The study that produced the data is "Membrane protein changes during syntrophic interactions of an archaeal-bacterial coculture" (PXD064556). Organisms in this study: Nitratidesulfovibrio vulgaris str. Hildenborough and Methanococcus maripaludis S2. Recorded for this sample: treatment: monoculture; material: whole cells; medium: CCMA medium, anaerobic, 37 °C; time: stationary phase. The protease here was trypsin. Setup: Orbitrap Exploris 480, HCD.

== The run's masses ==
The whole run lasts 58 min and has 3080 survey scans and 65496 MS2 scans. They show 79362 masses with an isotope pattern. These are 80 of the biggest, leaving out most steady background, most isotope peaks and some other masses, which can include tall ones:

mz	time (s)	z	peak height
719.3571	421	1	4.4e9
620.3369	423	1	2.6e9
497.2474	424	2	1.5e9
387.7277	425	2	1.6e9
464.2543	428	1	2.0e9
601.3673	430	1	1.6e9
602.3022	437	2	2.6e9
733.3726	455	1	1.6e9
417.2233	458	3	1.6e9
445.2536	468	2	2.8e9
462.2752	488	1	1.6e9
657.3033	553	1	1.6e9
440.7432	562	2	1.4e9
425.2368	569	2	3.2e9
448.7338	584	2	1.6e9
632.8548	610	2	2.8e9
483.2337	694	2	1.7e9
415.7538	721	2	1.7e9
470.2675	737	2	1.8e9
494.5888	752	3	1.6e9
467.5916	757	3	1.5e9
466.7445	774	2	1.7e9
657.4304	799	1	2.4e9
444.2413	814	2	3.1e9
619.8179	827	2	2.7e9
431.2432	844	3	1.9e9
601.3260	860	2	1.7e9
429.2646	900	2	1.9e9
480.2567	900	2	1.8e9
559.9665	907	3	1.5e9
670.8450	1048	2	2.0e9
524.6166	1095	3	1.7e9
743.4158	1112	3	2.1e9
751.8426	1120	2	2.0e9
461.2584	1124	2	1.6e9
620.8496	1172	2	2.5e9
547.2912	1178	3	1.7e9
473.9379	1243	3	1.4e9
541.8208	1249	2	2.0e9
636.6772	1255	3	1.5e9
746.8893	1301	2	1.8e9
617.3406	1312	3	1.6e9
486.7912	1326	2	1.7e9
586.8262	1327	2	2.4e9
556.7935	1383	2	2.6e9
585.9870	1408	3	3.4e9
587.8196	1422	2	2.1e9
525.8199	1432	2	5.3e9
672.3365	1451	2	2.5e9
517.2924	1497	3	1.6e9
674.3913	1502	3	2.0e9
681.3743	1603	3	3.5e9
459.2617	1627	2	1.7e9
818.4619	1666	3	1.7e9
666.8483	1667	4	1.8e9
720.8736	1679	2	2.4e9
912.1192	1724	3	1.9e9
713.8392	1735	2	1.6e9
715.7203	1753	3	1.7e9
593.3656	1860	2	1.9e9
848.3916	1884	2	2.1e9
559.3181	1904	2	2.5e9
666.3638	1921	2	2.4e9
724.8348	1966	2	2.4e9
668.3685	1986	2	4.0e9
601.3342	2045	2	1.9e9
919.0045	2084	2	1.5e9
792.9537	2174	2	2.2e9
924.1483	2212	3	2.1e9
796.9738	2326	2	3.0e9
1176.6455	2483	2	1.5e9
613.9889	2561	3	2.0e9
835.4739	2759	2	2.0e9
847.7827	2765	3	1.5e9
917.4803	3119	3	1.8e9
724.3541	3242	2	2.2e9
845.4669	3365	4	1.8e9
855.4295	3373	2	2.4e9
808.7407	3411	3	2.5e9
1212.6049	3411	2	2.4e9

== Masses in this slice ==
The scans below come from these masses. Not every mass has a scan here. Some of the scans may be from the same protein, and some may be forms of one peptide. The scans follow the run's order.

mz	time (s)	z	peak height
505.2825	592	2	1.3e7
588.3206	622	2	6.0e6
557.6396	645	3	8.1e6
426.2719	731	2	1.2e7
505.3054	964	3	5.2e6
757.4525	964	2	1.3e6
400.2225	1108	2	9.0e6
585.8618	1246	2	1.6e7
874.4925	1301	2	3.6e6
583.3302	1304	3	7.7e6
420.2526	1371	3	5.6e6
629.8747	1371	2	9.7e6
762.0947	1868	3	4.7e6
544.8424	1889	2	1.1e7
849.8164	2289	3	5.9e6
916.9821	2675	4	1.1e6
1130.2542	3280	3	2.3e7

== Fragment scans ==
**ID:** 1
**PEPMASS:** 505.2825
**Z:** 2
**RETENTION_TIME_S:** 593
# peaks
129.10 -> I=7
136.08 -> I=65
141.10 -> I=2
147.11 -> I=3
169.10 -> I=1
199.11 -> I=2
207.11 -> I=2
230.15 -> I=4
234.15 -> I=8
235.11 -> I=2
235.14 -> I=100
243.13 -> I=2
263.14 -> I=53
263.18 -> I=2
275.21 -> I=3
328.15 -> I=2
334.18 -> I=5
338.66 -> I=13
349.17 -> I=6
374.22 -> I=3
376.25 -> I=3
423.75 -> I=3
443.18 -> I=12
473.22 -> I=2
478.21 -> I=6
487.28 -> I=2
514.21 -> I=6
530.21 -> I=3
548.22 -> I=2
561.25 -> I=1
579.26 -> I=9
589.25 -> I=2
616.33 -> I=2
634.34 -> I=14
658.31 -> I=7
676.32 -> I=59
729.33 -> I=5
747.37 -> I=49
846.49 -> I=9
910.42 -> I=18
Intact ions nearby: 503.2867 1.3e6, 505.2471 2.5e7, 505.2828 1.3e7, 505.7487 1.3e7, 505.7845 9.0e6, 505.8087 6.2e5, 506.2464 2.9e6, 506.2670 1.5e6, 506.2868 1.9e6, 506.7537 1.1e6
Fragment assignments: 129.10 [y1-H2O], 136.08 [Imm-Y], 147.11 [y1], 230.15 [int. TK], 235.14 [a2], 243.13 [int. IE], 263.14 [b2], 275.21 [y2], 374.22 [y6^2], 376.25 [y3], 423.75 [y7^2], 473.22 [int. IEET], 487.28 [y4-H2O], 616.33 [y5-H2O], 634.34 [y5], 846.49 [y7]
Peptide call: YVIEETKK 0.95
From: Lactaldehyde dehydrogenase (MMP1487, Q6LX65)
Probable second peptide in the scan: VYAPTEDSK/2 at m/z 505.25, with 234.15 [y2], 334.18 [b3], 349.17 [y3], 478.21 [y4], 579.26 [y5], 676.32 [y6], 910.42 [y8]

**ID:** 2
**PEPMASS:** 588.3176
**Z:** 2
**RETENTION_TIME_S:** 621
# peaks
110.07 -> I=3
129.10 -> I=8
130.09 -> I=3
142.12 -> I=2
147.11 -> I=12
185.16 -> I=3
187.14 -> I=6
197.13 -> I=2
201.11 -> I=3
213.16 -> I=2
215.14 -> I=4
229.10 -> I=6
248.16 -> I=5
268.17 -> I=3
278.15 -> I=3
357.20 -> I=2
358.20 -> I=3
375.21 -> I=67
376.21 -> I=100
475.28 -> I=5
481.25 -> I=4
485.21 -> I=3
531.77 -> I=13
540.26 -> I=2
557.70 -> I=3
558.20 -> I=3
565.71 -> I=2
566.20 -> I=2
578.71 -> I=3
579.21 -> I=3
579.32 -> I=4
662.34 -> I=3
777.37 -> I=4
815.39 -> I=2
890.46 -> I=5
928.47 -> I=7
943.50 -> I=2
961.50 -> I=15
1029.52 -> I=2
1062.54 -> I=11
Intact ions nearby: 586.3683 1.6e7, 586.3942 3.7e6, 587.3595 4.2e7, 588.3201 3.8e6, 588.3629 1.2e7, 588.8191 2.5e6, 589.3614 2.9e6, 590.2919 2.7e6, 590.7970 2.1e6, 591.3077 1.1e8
Fragment assignments: 129.10 [y1-H2O], 130.09 [y1-NH3], 147.11 [y1], 187.14 [a2], 197.13 [b2-H2O], 215.14 [b2], 248.16 [y2], 268.17 [b3-H2O], 481.25 [y8^2], 531.77 [y9^2], 662.34 [y5], 777.37 [y6], 890.46 [y7], 928.47 [b8], 961.50 [y8], 1029.52 [b9], 1062.54 [y9]
Peptide call: ITALDREETK 0.99
From: Lactaldehyde dehydrogenase (MMP1487, Q6LX65) (or a close relative)

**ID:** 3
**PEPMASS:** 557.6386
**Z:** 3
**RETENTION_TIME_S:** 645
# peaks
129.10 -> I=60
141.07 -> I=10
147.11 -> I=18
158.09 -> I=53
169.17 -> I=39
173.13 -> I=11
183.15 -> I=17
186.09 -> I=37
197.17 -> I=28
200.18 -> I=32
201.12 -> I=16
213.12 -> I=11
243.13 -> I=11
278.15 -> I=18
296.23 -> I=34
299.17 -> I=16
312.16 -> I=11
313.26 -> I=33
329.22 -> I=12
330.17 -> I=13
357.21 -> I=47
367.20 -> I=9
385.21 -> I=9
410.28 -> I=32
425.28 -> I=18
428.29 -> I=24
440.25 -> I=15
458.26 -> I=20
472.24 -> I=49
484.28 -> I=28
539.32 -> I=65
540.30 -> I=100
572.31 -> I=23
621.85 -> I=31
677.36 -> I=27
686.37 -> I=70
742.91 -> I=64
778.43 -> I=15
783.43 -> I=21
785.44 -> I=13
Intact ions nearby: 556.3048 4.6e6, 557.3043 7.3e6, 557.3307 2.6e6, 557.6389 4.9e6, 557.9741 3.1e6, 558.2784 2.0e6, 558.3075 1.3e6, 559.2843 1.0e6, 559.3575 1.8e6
Fragment assignments: 129.10 [y1-H2O], 147.11 [y1], 158.09 [a2], 186.09 [b2], 278.15 [y2], 299.17 [b3], 312.16 [int. EVT-H2O], 330.17 [int. EVT], 458.26 [int. VTEK], 572.31 [y9^2], 621.85 [y10^2], 677.36 [y11-H2O^2], 686.37 [y11^2], 742.91 [y12^2], 778.43 [y13^2], 785.44 [y6]
Peptide call: NAIEVTEKHKEIMK isolated at M+1 0.99
From: Lactaldehyde dehydrogenase (MMP1487, Q6LX65)

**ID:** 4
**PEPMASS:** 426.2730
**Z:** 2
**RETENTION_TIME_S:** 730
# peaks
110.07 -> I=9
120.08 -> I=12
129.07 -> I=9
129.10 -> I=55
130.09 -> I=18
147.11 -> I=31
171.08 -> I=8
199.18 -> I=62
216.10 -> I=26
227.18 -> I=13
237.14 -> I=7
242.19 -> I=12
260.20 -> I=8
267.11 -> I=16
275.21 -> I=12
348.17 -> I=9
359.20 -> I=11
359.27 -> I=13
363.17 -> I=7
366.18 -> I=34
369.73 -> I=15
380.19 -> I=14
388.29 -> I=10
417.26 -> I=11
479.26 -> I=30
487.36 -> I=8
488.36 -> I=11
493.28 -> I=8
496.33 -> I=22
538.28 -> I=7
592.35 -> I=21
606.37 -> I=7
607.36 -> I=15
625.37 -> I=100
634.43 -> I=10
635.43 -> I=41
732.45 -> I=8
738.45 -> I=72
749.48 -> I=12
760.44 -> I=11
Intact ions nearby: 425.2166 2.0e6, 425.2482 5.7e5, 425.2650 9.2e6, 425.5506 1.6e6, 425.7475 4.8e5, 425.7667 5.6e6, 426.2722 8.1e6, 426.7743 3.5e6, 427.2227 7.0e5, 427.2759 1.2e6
Fragment assignments: 110.07 [Imm-H], 129.10 [y1-H2O], 130.09 [y1-NH3], 147.11 [y1], 199.18 [a2], 227.18 [b2], 237.14 [int. HV], 242.19 [y2-H2O], 260.20 [y2], 267.11 [int. EH], 348.17 [int. EHV-H2O], 359.27 [y3], 366.18 [int. EHV], 369.73 [y6^2], 380.19 [int. IEH], 479.26 [int. IEHV], 493.28 [b4], 496.33 [y4], 592.35 [b5], 607.36 [y5-H2O], 625.37 [y5], 738.45 [y6]
Peptide call: IIEHVLK 0.99
From: Lactaldehyde dehydrogenase (MMP1487, Q6LX65) (or a close relative)
Probable second peptide in the scan: TNFVLKK/2 at m/z 425.26, with 216.10 [b2], 275.21 [y2], 363.17 [b3], 388.29 [y3], 487.36 [y4], 634.43 [y5]

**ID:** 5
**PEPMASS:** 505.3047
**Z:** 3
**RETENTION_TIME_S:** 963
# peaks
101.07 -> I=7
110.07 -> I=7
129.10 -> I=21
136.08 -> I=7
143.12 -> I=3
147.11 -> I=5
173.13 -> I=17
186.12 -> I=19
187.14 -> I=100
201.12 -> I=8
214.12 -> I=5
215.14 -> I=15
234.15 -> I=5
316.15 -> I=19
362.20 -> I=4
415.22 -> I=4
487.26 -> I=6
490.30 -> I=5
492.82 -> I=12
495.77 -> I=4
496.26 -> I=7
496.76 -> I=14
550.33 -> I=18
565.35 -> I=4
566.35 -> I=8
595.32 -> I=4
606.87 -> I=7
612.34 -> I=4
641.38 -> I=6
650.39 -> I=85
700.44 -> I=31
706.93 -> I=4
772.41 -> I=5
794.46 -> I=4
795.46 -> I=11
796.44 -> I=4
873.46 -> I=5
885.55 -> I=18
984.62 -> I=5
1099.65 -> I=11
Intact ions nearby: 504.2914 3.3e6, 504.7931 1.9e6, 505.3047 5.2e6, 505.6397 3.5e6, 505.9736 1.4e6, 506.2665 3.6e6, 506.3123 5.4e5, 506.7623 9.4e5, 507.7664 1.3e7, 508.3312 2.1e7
Fragment assignments: 101.07 [Imm-Q], 129.10 [y1-H2O], 147.11 [y1], 173.13 [int. IS-CO], 186.12 [int. GK], 187.14 [a2], 201.12 [int. IS], 215.14 [b2], 234.15 [y2], 316.15 [int. SID], 362.20 [y3], 415.22 [int. SIDV], 490.30 [y4], 492.82 [y9^2], 550.33 [y10^2], 606.87 [y11^2], 641.38 [y12-H2O^2], 650.39 [y12^2], 700.44 [y6], 706.93 [y13^2], 885.55 [y8], 984.62 [y9], 1099.65 [y10]
Peptide call: TISIDVGKPIKQSK 0.99
From: Lactaldehyde dehydrogenase (MMP1487, Q6LX65) (or a close relative)

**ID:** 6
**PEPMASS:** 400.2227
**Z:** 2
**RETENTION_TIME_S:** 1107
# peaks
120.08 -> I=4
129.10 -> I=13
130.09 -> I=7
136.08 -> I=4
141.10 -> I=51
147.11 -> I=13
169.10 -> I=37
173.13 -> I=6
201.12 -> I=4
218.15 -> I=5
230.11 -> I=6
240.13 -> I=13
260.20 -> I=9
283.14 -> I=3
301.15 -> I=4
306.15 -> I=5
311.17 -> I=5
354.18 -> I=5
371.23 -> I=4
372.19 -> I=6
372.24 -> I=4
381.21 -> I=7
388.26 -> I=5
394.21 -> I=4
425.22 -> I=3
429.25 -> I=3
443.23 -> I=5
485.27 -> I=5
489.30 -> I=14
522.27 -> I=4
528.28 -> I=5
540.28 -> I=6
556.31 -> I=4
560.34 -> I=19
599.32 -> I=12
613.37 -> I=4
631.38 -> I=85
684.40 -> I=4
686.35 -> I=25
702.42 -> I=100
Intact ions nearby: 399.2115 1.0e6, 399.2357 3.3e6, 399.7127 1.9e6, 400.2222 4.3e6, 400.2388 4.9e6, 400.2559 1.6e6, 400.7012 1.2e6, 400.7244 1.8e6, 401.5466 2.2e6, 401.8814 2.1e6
Fragment assignments: 120.08 [Imm-F], 129.10 [y1-H2O], 130.09 [y1-NH3], 136.08 [Imm-Y], 147.11 [y1], 173.13 [a2], 201.12 [b2], 218.15 [y2], 381.21 [y3], 528.28 [y4], 599.32 [y5], 686.35 [y6]
Peptide call: LSAFYAK 0.99
From: Lactaldehyde dehydrogenase (MMP1487, Q6LX65) (or a close relative)

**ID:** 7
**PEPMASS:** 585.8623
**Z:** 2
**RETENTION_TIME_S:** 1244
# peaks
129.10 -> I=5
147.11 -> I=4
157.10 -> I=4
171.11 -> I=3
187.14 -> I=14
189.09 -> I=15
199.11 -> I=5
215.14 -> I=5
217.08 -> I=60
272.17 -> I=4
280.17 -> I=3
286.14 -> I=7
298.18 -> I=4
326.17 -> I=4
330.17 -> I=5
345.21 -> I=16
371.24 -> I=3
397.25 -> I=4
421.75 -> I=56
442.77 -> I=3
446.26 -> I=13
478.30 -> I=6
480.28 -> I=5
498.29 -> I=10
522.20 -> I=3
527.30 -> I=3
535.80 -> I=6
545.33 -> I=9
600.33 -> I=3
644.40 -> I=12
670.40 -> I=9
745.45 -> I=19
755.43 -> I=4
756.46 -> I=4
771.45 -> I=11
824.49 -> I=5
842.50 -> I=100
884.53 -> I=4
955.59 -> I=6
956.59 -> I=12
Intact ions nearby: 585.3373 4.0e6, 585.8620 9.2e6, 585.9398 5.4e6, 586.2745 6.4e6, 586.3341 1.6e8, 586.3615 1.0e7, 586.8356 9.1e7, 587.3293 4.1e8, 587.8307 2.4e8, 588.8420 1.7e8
Against scan 5, this peptide measures about 343.18 Da lighter. Recurring here: scan 5's b2 and y1. Shifted by that mass: that scan's y10 to 756.46 (y7 here).
Fragment assignments: 129.10 [y1-H2O], 147.11 [y1], 187.14 [a2], 215.14 [b2], 397.25 [b4-H2O], 756.46 [y7], 956.59 [y9]
Peptide call: TISIDVGKPIK 0.90
From: Lactaldehyde dehydrogenase (MMP1487, Q6LX65) (or a close relative)
Probable second peptide in the scan: SEIPTVVTPTK/2 at m/z 586.33, with 217.08 [b2], 330.17 [b3], 345.21 [y3], 446.26 [y4], 545.33 [y5], 644.40 [y6], 745.45 [y7], 842.50 [y8], 955.59 [y9]

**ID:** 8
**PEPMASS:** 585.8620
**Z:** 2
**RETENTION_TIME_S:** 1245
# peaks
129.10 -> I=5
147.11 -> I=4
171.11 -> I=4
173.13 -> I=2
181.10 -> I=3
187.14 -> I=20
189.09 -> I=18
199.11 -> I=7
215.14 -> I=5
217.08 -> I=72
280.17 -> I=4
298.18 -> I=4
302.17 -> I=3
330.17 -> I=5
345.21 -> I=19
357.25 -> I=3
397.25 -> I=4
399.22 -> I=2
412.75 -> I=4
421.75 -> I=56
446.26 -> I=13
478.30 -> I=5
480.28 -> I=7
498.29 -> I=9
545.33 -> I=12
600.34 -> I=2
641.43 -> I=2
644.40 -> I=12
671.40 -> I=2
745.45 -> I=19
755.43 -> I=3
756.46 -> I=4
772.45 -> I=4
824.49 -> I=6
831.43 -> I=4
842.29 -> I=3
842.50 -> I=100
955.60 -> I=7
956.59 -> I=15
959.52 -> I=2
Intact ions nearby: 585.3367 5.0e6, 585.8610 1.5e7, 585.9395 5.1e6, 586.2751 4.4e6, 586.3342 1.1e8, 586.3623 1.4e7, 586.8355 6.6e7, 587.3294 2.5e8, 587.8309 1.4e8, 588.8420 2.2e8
The same precursor as scan 7 and at about the same time. Shared peaks include scan 7's b2, y1, y7 and y9.
Fragment assignments: 129.10 [y1-H2O], 147.11 [y1], 187.14 [a2], 215.14 [b2], 302.17 [b3], 357.25 [y3], 397.25 [b4-H2O], 399.22 [b8-NH3^2], 641.43 [y6], 756.46 [y7], 956.59 [y9]
Peptide call: TISIDVGKPIK 0.90
From: Lactaldehyde dehydrogenase (MMP1487, Q6LX65) (or a close relative)
Probable second peptide in the scan: SEIPTVVTPTK/2 at m/z 586.33, with 217.08 [b2], 330.17 [b3], 345.21 [y3], 446.26 [y4], 545.33 [y5], 644.40 [y6], 745.45 [y7], 842.50 [y8]

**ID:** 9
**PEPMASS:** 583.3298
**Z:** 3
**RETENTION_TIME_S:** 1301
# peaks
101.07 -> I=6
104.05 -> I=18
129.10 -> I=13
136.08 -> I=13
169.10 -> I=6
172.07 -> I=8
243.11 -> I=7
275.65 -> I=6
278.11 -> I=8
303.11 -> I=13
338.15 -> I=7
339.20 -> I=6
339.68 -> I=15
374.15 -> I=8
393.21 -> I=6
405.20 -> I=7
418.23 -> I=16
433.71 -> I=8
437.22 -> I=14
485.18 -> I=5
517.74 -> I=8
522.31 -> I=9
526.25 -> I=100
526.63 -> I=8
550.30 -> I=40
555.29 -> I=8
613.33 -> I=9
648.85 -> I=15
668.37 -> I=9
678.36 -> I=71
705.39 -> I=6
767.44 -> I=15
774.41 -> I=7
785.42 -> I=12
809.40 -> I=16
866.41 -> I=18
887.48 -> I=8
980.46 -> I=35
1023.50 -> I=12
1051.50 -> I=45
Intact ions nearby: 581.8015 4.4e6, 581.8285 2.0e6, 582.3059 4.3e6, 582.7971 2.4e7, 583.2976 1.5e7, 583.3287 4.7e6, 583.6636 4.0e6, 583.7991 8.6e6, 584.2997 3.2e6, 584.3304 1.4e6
Fragment assignments: 129.10 [y1-H2O], 339.20 [b4], 418.23 [y4], 555.29 [y5], 613.33 [y12^2], 648.85 [y13^2], 668.37 [y6], 705.39 [y14^2], 767.44 [y7]
Peptide call: IGPAIATGNSVVLHPSSK 0.90
From: Lactaldehyde dehydrogenase (MMP1487, Q6LX65)

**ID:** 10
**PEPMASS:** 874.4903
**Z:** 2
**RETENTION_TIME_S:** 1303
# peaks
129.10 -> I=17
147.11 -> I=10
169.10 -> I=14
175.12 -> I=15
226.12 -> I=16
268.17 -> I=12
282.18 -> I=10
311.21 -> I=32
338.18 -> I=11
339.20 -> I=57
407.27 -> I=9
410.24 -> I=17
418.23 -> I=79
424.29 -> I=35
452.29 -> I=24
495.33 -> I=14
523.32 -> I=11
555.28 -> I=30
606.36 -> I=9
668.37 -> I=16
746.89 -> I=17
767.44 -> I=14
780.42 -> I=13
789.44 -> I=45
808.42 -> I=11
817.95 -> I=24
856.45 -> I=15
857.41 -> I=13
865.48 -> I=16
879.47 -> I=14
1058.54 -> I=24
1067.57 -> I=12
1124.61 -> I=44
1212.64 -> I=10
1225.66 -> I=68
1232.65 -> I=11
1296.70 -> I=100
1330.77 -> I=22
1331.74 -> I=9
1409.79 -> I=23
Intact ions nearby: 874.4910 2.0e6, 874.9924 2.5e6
Same neutral mass as scan 9, at another charge and at about the same time. Shared peaks include scan 9's b4, y4, y5, y6 and y7.
Fragment assignments: 129.10 [y1-H2O], 147.11 [y1], 169.10 [int. PA], 226.12 [int. GPA], 268.17 [b3], 282.18 [int. PAI], 311.21 [a4], 339.20 [b4], 418.23 [y4], 424.29 [a5], 452.29 [b5], 495.33 [a6], 523.32 [b6], 555.28 [y5], 606.36 [b7-H2O], 668.37 [y6], 767.44 [y7], 780.42 [y16-H2O^2], 789.44 [y16^2], 817.95 [y17^2], 865.48 [p-H2O^2], 1067.57 [y10], 1124.61 [y11], 1225.66 [y12], 1296.70 [y13], 1330.77 [b14], 1409.79 [y14]
Peptide call: IGPAIATGNSVVLHPSSK 0.99
From: Lactaldehyde dehydrogenase (MMP1487, Q6LX65)

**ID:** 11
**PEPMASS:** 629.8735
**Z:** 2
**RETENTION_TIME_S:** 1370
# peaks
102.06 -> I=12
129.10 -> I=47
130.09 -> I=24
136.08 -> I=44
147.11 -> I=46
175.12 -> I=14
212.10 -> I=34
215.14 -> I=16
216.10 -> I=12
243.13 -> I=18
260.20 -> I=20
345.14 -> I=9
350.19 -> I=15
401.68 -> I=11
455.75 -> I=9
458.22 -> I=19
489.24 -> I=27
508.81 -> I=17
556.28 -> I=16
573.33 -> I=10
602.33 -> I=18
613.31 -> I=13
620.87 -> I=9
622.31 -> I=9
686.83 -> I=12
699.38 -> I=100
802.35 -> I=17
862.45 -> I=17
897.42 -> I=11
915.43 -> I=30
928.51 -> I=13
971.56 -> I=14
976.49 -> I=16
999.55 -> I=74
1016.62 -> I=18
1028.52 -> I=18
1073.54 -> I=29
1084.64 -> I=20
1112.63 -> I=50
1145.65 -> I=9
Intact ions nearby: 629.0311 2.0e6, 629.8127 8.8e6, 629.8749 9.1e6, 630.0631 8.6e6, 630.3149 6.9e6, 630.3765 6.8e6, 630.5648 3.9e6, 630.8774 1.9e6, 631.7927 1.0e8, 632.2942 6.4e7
Fragment assignments: 102.06 [Imm-E], 129.10 [y1-H2O], 130.09 [y1-NH3], 147.11 [y1], 215.14 [a2], 243.13 [b2], 260.20 [y2], 455.75 [b8-H2O^2], 508.81 [y9^2], 573.33 [y10^2], 620.87 [p-H2O^2], 928.51 [b8], 971.56 [a9], 999.55 [b9], 1016.62 [y9], 1084.64 [a10], 1112.63 [b10], 1145.65 [y10]
Peptide call: IEVDRTLTALK 0.99
From: Lactaldehyde dehydrogenase (MMP1487, Q6LX65)
Probable second peptide in the scan: ESHPHDVLITNEAPNYPINAER/4 at m/z 629.81, with 175.12 [y1], 489.24 [y4], 602.33 [y5], 699.38 [y6], 802.35 [b7], 862.45 [y7], 915.43 [b8], 976.49 [y8], 1028.52 [b9], 1073.54 [y9]

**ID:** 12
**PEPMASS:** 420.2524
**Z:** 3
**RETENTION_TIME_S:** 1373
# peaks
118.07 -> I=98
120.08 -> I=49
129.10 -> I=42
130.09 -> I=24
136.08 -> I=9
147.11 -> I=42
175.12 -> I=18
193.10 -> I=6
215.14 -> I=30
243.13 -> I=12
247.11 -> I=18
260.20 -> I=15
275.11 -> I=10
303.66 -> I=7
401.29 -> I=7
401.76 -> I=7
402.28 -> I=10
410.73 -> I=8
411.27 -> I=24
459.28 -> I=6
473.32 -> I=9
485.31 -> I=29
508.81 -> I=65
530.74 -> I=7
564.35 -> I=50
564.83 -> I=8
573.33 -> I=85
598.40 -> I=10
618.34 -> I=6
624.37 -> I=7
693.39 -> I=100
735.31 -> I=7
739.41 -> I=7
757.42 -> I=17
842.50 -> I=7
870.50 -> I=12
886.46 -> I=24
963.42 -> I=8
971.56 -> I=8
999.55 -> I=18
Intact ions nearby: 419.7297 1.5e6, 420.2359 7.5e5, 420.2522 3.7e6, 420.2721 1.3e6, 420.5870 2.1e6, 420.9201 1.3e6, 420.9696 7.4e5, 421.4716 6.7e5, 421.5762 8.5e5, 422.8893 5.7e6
Same neutral mass as scan 11, at another charge and at about the same time. Recurring here: scan 11's b2, b9, y1, y2, y9^2 and y10^2.
Fragment assignments: 129.10 [y1-H2O], 130.09 [y1-NH3], 147.11 [y1], 215.14 [a2], 243.13 [b2], 260.20 [y2], 401.76 [y7^2], 459.28 [y8^2], 508.81 [y9^2], 573.33 [y10^2], 971.56 [a9], 999.55 [b9]
Peptide call: IEVDRTLTALK 0.99
From: Lactaldehyde dehydrogenase (MMP1487, Q6LX65)

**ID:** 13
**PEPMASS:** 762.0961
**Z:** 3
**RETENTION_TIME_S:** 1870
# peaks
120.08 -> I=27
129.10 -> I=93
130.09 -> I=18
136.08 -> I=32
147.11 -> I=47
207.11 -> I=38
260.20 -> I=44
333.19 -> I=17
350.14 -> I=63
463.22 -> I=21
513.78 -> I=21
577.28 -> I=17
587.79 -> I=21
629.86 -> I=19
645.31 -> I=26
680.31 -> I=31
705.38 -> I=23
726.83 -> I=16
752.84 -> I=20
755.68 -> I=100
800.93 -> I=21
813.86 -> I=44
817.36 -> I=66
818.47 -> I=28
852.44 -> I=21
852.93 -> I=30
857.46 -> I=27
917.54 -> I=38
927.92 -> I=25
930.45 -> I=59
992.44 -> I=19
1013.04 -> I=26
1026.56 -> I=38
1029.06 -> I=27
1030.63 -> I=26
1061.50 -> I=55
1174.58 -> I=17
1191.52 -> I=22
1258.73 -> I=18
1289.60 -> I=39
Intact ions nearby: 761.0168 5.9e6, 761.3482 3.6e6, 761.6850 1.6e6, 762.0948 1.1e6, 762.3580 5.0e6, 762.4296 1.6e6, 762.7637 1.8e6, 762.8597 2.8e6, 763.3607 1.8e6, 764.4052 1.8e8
Fragment assignments: 129.10 [y1-H2O], 130.09 [y1-NH3], 147.11 [y1], 260.20 [y2], 513.78 [b10^2], 577.28 [y5], 629.86 [y11^2], 705.38 [y6], 800.93 [y15^2], 818.47 [y7], 857.46 [y16^2], 917.54 [y8], 1013.04 [b19^2], 1026.56 [b10], 1029.06 [y19^2], 1030.63 [y9], 1258.73 [y11]
Peptide call: KVTLELGGNNPMIVLKDSDIK 0.99
From: Lactaldehyde dehydrogenase (MMP1487, Q6LX65) (or a close relative)
Probable second peptide in the scan: AYDLMLHSEMWK/2 at m/z 762.36, with 333.19 [y2], 350.14 [b3], 463.22 [b4], 680.31 [y5], 817.36 [y6], 930.45 [y7], 1061.50 [y8], 1174.58 [y9], 1191.52 [b10], 1289.60 [y10]

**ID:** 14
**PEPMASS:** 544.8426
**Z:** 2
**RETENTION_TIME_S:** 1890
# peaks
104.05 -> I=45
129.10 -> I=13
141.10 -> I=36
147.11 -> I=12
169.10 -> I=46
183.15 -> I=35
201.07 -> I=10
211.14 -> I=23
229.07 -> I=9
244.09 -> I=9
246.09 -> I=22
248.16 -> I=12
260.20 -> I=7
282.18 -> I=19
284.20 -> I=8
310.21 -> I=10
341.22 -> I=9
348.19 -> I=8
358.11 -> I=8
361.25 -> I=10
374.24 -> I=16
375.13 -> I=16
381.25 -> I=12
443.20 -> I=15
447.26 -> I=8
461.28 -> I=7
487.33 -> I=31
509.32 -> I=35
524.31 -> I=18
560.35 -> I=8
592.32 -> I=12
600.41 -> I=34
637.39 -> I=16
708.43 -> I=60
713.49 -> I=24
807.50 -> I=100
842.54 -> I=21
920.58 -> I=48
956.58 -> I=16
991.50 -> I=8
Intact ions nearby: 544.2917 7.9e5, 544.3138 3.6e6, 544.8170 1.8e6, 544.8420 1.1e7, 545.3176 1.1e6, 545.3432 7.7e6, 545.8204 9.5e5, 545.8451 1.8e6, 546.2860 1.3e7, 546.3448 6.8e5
Fragment assignments: 129.10 [y1-H2O], 141.10 [a2], 147.11 [y1], 169.10 [b2], 183.15 [int. PI-CO], 211.14 [int. PI], 248.16 [y2], 282.18 [b3], 284.20 [int. IVA], 310.21 [int. PIV], 348.19 [int. AIY], 361.25 [y3], 381.25 [b4], 447.26 [int. VAIY], 461.28 [int. AIYL], 509.32 [y9^2], 524.31 [y4], 637.39 [y5], 708.43 [y6], 807.50 [y7], 920.58 [y8]
Peptide call: APIVAIYLTK 0.99
From: Lactaldehyde dehydrogenase (MMP1487, Q6LX65)
Probable second peptide in the scan: MNELILNLK/2 at m/z 544.32, with 246.09 [b2], 260.20 [y2], 374.24 [y3], 375.13 [b3], 487.33 [y4], 600.41 [y5], 713.49 [y6], 842.54 [y7], 956.58 [y8]

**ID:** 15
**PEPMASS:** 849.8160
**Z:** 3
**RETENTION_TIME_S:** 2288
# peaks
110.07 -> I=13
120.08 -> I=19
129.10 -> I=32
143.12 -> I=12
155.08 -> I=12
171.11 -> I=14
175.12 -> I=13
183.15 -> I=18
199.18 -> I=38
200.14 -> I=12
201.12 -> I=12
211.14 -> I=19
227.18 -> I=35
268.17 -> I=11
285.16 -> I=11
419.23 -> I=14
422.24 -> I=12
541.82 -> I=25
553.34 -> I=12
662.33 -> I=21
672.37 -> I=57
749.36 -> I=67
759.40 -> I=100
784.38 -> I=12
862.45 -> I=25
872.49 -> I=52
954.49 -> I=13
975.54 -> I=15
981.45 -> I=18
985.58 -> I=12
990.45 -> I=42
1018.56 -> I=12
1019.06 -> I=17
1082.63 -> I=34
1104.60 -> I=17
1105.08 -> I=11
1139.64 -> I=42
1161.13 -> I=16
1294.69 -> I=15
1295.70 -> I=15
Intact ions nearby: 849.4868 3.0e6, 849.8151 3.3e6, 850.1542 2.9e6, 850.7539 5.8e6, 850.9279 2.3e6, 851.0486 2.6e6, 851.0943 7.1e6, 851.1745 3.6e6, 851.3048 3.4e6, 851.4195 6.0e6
Fragment assignments: 143.12 [int. LG-CO], 155.08 [int. GP], 171.11 [int. LG], 175.12 [y1], 183.15 [int. PL-CO], 199.18 [a2], 201.12 [int. IS], 211.14 [int. PL], 227.18 [b2], 268.17 [int. IGP], 285.16 [int. LGN], 541.82 [y10^2], 672.37 [y6], 759.40 [y7], 872.49 [y8], 985.58 [y9], 1018.56 [y19^2], 1082.63 [y10], 1139.64 [y11]
Peptide call: LILGNPLDKNTDIGPLISPESALR isolated at M+1 0.70; LILGNPLDKN(+0.98)TDIGPLISPESALR 0.10; LILGN(+0.98)PLDKNTDIGPLISPESALR 0.05
The 1 Da shift has two readings: isotope or deamidation.
From: Lactaldehyde dehydrogenase (MMP1487, Q6LX65)

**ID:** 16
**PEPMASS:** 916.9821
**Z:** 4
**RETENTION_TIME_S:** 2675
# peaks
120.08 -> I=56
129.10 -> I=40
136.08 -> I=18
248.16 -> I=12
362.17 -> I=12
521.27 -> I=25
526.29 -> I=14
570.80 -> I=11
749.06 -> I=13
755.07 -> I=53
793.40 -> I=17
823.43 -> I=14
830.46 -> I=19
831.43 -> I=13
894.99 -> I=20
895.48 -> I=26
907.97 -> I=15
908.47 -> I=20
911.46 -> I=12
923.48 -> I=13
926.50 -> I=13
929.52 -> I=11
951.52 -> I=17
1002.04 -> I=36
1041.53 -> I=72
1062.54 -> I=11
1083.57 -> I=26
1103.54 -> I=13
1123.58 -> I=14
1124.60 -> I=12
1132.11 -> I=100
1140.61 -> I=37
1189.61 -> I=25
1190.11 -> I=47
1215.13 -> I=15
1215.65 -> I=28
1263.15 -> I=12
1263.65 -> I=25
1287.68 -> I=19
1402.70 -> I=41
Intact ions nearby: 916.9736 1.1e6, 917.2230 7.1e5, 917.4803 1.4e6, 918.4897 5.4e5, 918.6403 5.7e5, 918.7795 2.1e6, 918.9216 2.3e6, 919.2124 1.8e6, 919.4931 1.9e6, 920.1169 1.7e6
Fragment assignments: 120.08 [Imm-F], 129.10 [y1-H2O], 136.08 [Imm-Y], 248.16 [y2], 362.17 [int. DVF], 521.27 [b8^2], 570.80 [b9^2], 755.07 [y19^3], 793.40 [y20^3], 830.46 [y14^2], 926.50 [b7], 951.52 [y16^2], 1002.04 [y17^2], 1041.53 [b8], 1062.54 [y9], 1083.57 [y18^2], 1123.58 [b9-NH3], 1132.11 [y19^2], 1140.61 [b9], 1189.61 [y20^2], 1190.11 [y20^2 iso1], 1263.15 [y21^2], 1263.65 [y21^2 iso1], 1287.68 [b10], 1402.70 [b11]
Peptide call: WIIREDIDVFDPYTLENIEKITALDREETK 0.90
From: Lactaldehyde dehydrogenase (MMP1487, Q6LX65)

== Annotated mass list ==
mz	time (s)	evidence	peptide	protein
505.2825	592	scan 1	YVIEETKK	MMP1487
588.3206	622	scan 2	ITALDREETK	MMP1487 (or a close relative)
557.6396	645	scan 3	NAIEVTEKHKEIMK isolated at M+1	MMP1487
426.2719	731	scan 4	IIEHVLK	MMP1487 (or a close relative)
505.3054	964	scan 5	TISIDVGKPIKQSK	MMP1487 (or a close relative)
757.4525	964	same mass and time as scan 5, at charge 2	TISIDVGKPIKQSK	MMP1487 (or a close relative)
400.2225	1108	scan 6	LSAFYAK	MMP1487 (or a close relative)
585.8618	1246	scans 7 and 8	TISIDVGKPIK	MMP1487 (or a close relative)
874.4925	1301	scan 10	IGPAIATGNSVVLHPSSK	MMP1487
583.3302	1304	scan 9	IGPAIATGNSVVLHPSSK	MMP1487
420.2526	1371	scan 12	IEVDRTLTALK	MMP1487
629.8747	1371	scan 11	IEVDRTLTALK	MMP1487
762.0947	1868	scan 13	KVTLELGGNNPMIVLKDSDIK	MMP1487 (or a close relative)
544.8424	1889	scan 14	APIVAIYLTK	MMP1487
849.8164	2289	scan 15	LILGNPLDKNTDIGPLISPESALR isolated at M+1 (uncertain)	MMP1487
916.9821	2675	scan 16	WIIREDIDVFDPYTLENIEKITALDREETK	MMP1487
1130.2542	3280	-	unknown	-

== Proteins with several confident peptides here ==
- Scans 1, 2, 3, 4, 5, 6, 7, 8, 9, 10, 11, 12, 13, 14, 15 and 16: 13 peptides of Lactaldehyde dehydrogenase (MMP1487, Q6LX65). These scans cover residues 7-50, 78-109, 150-184, 236-256 and 293-324 of its 465 residues. 6 of the peptides could also come from a close relative.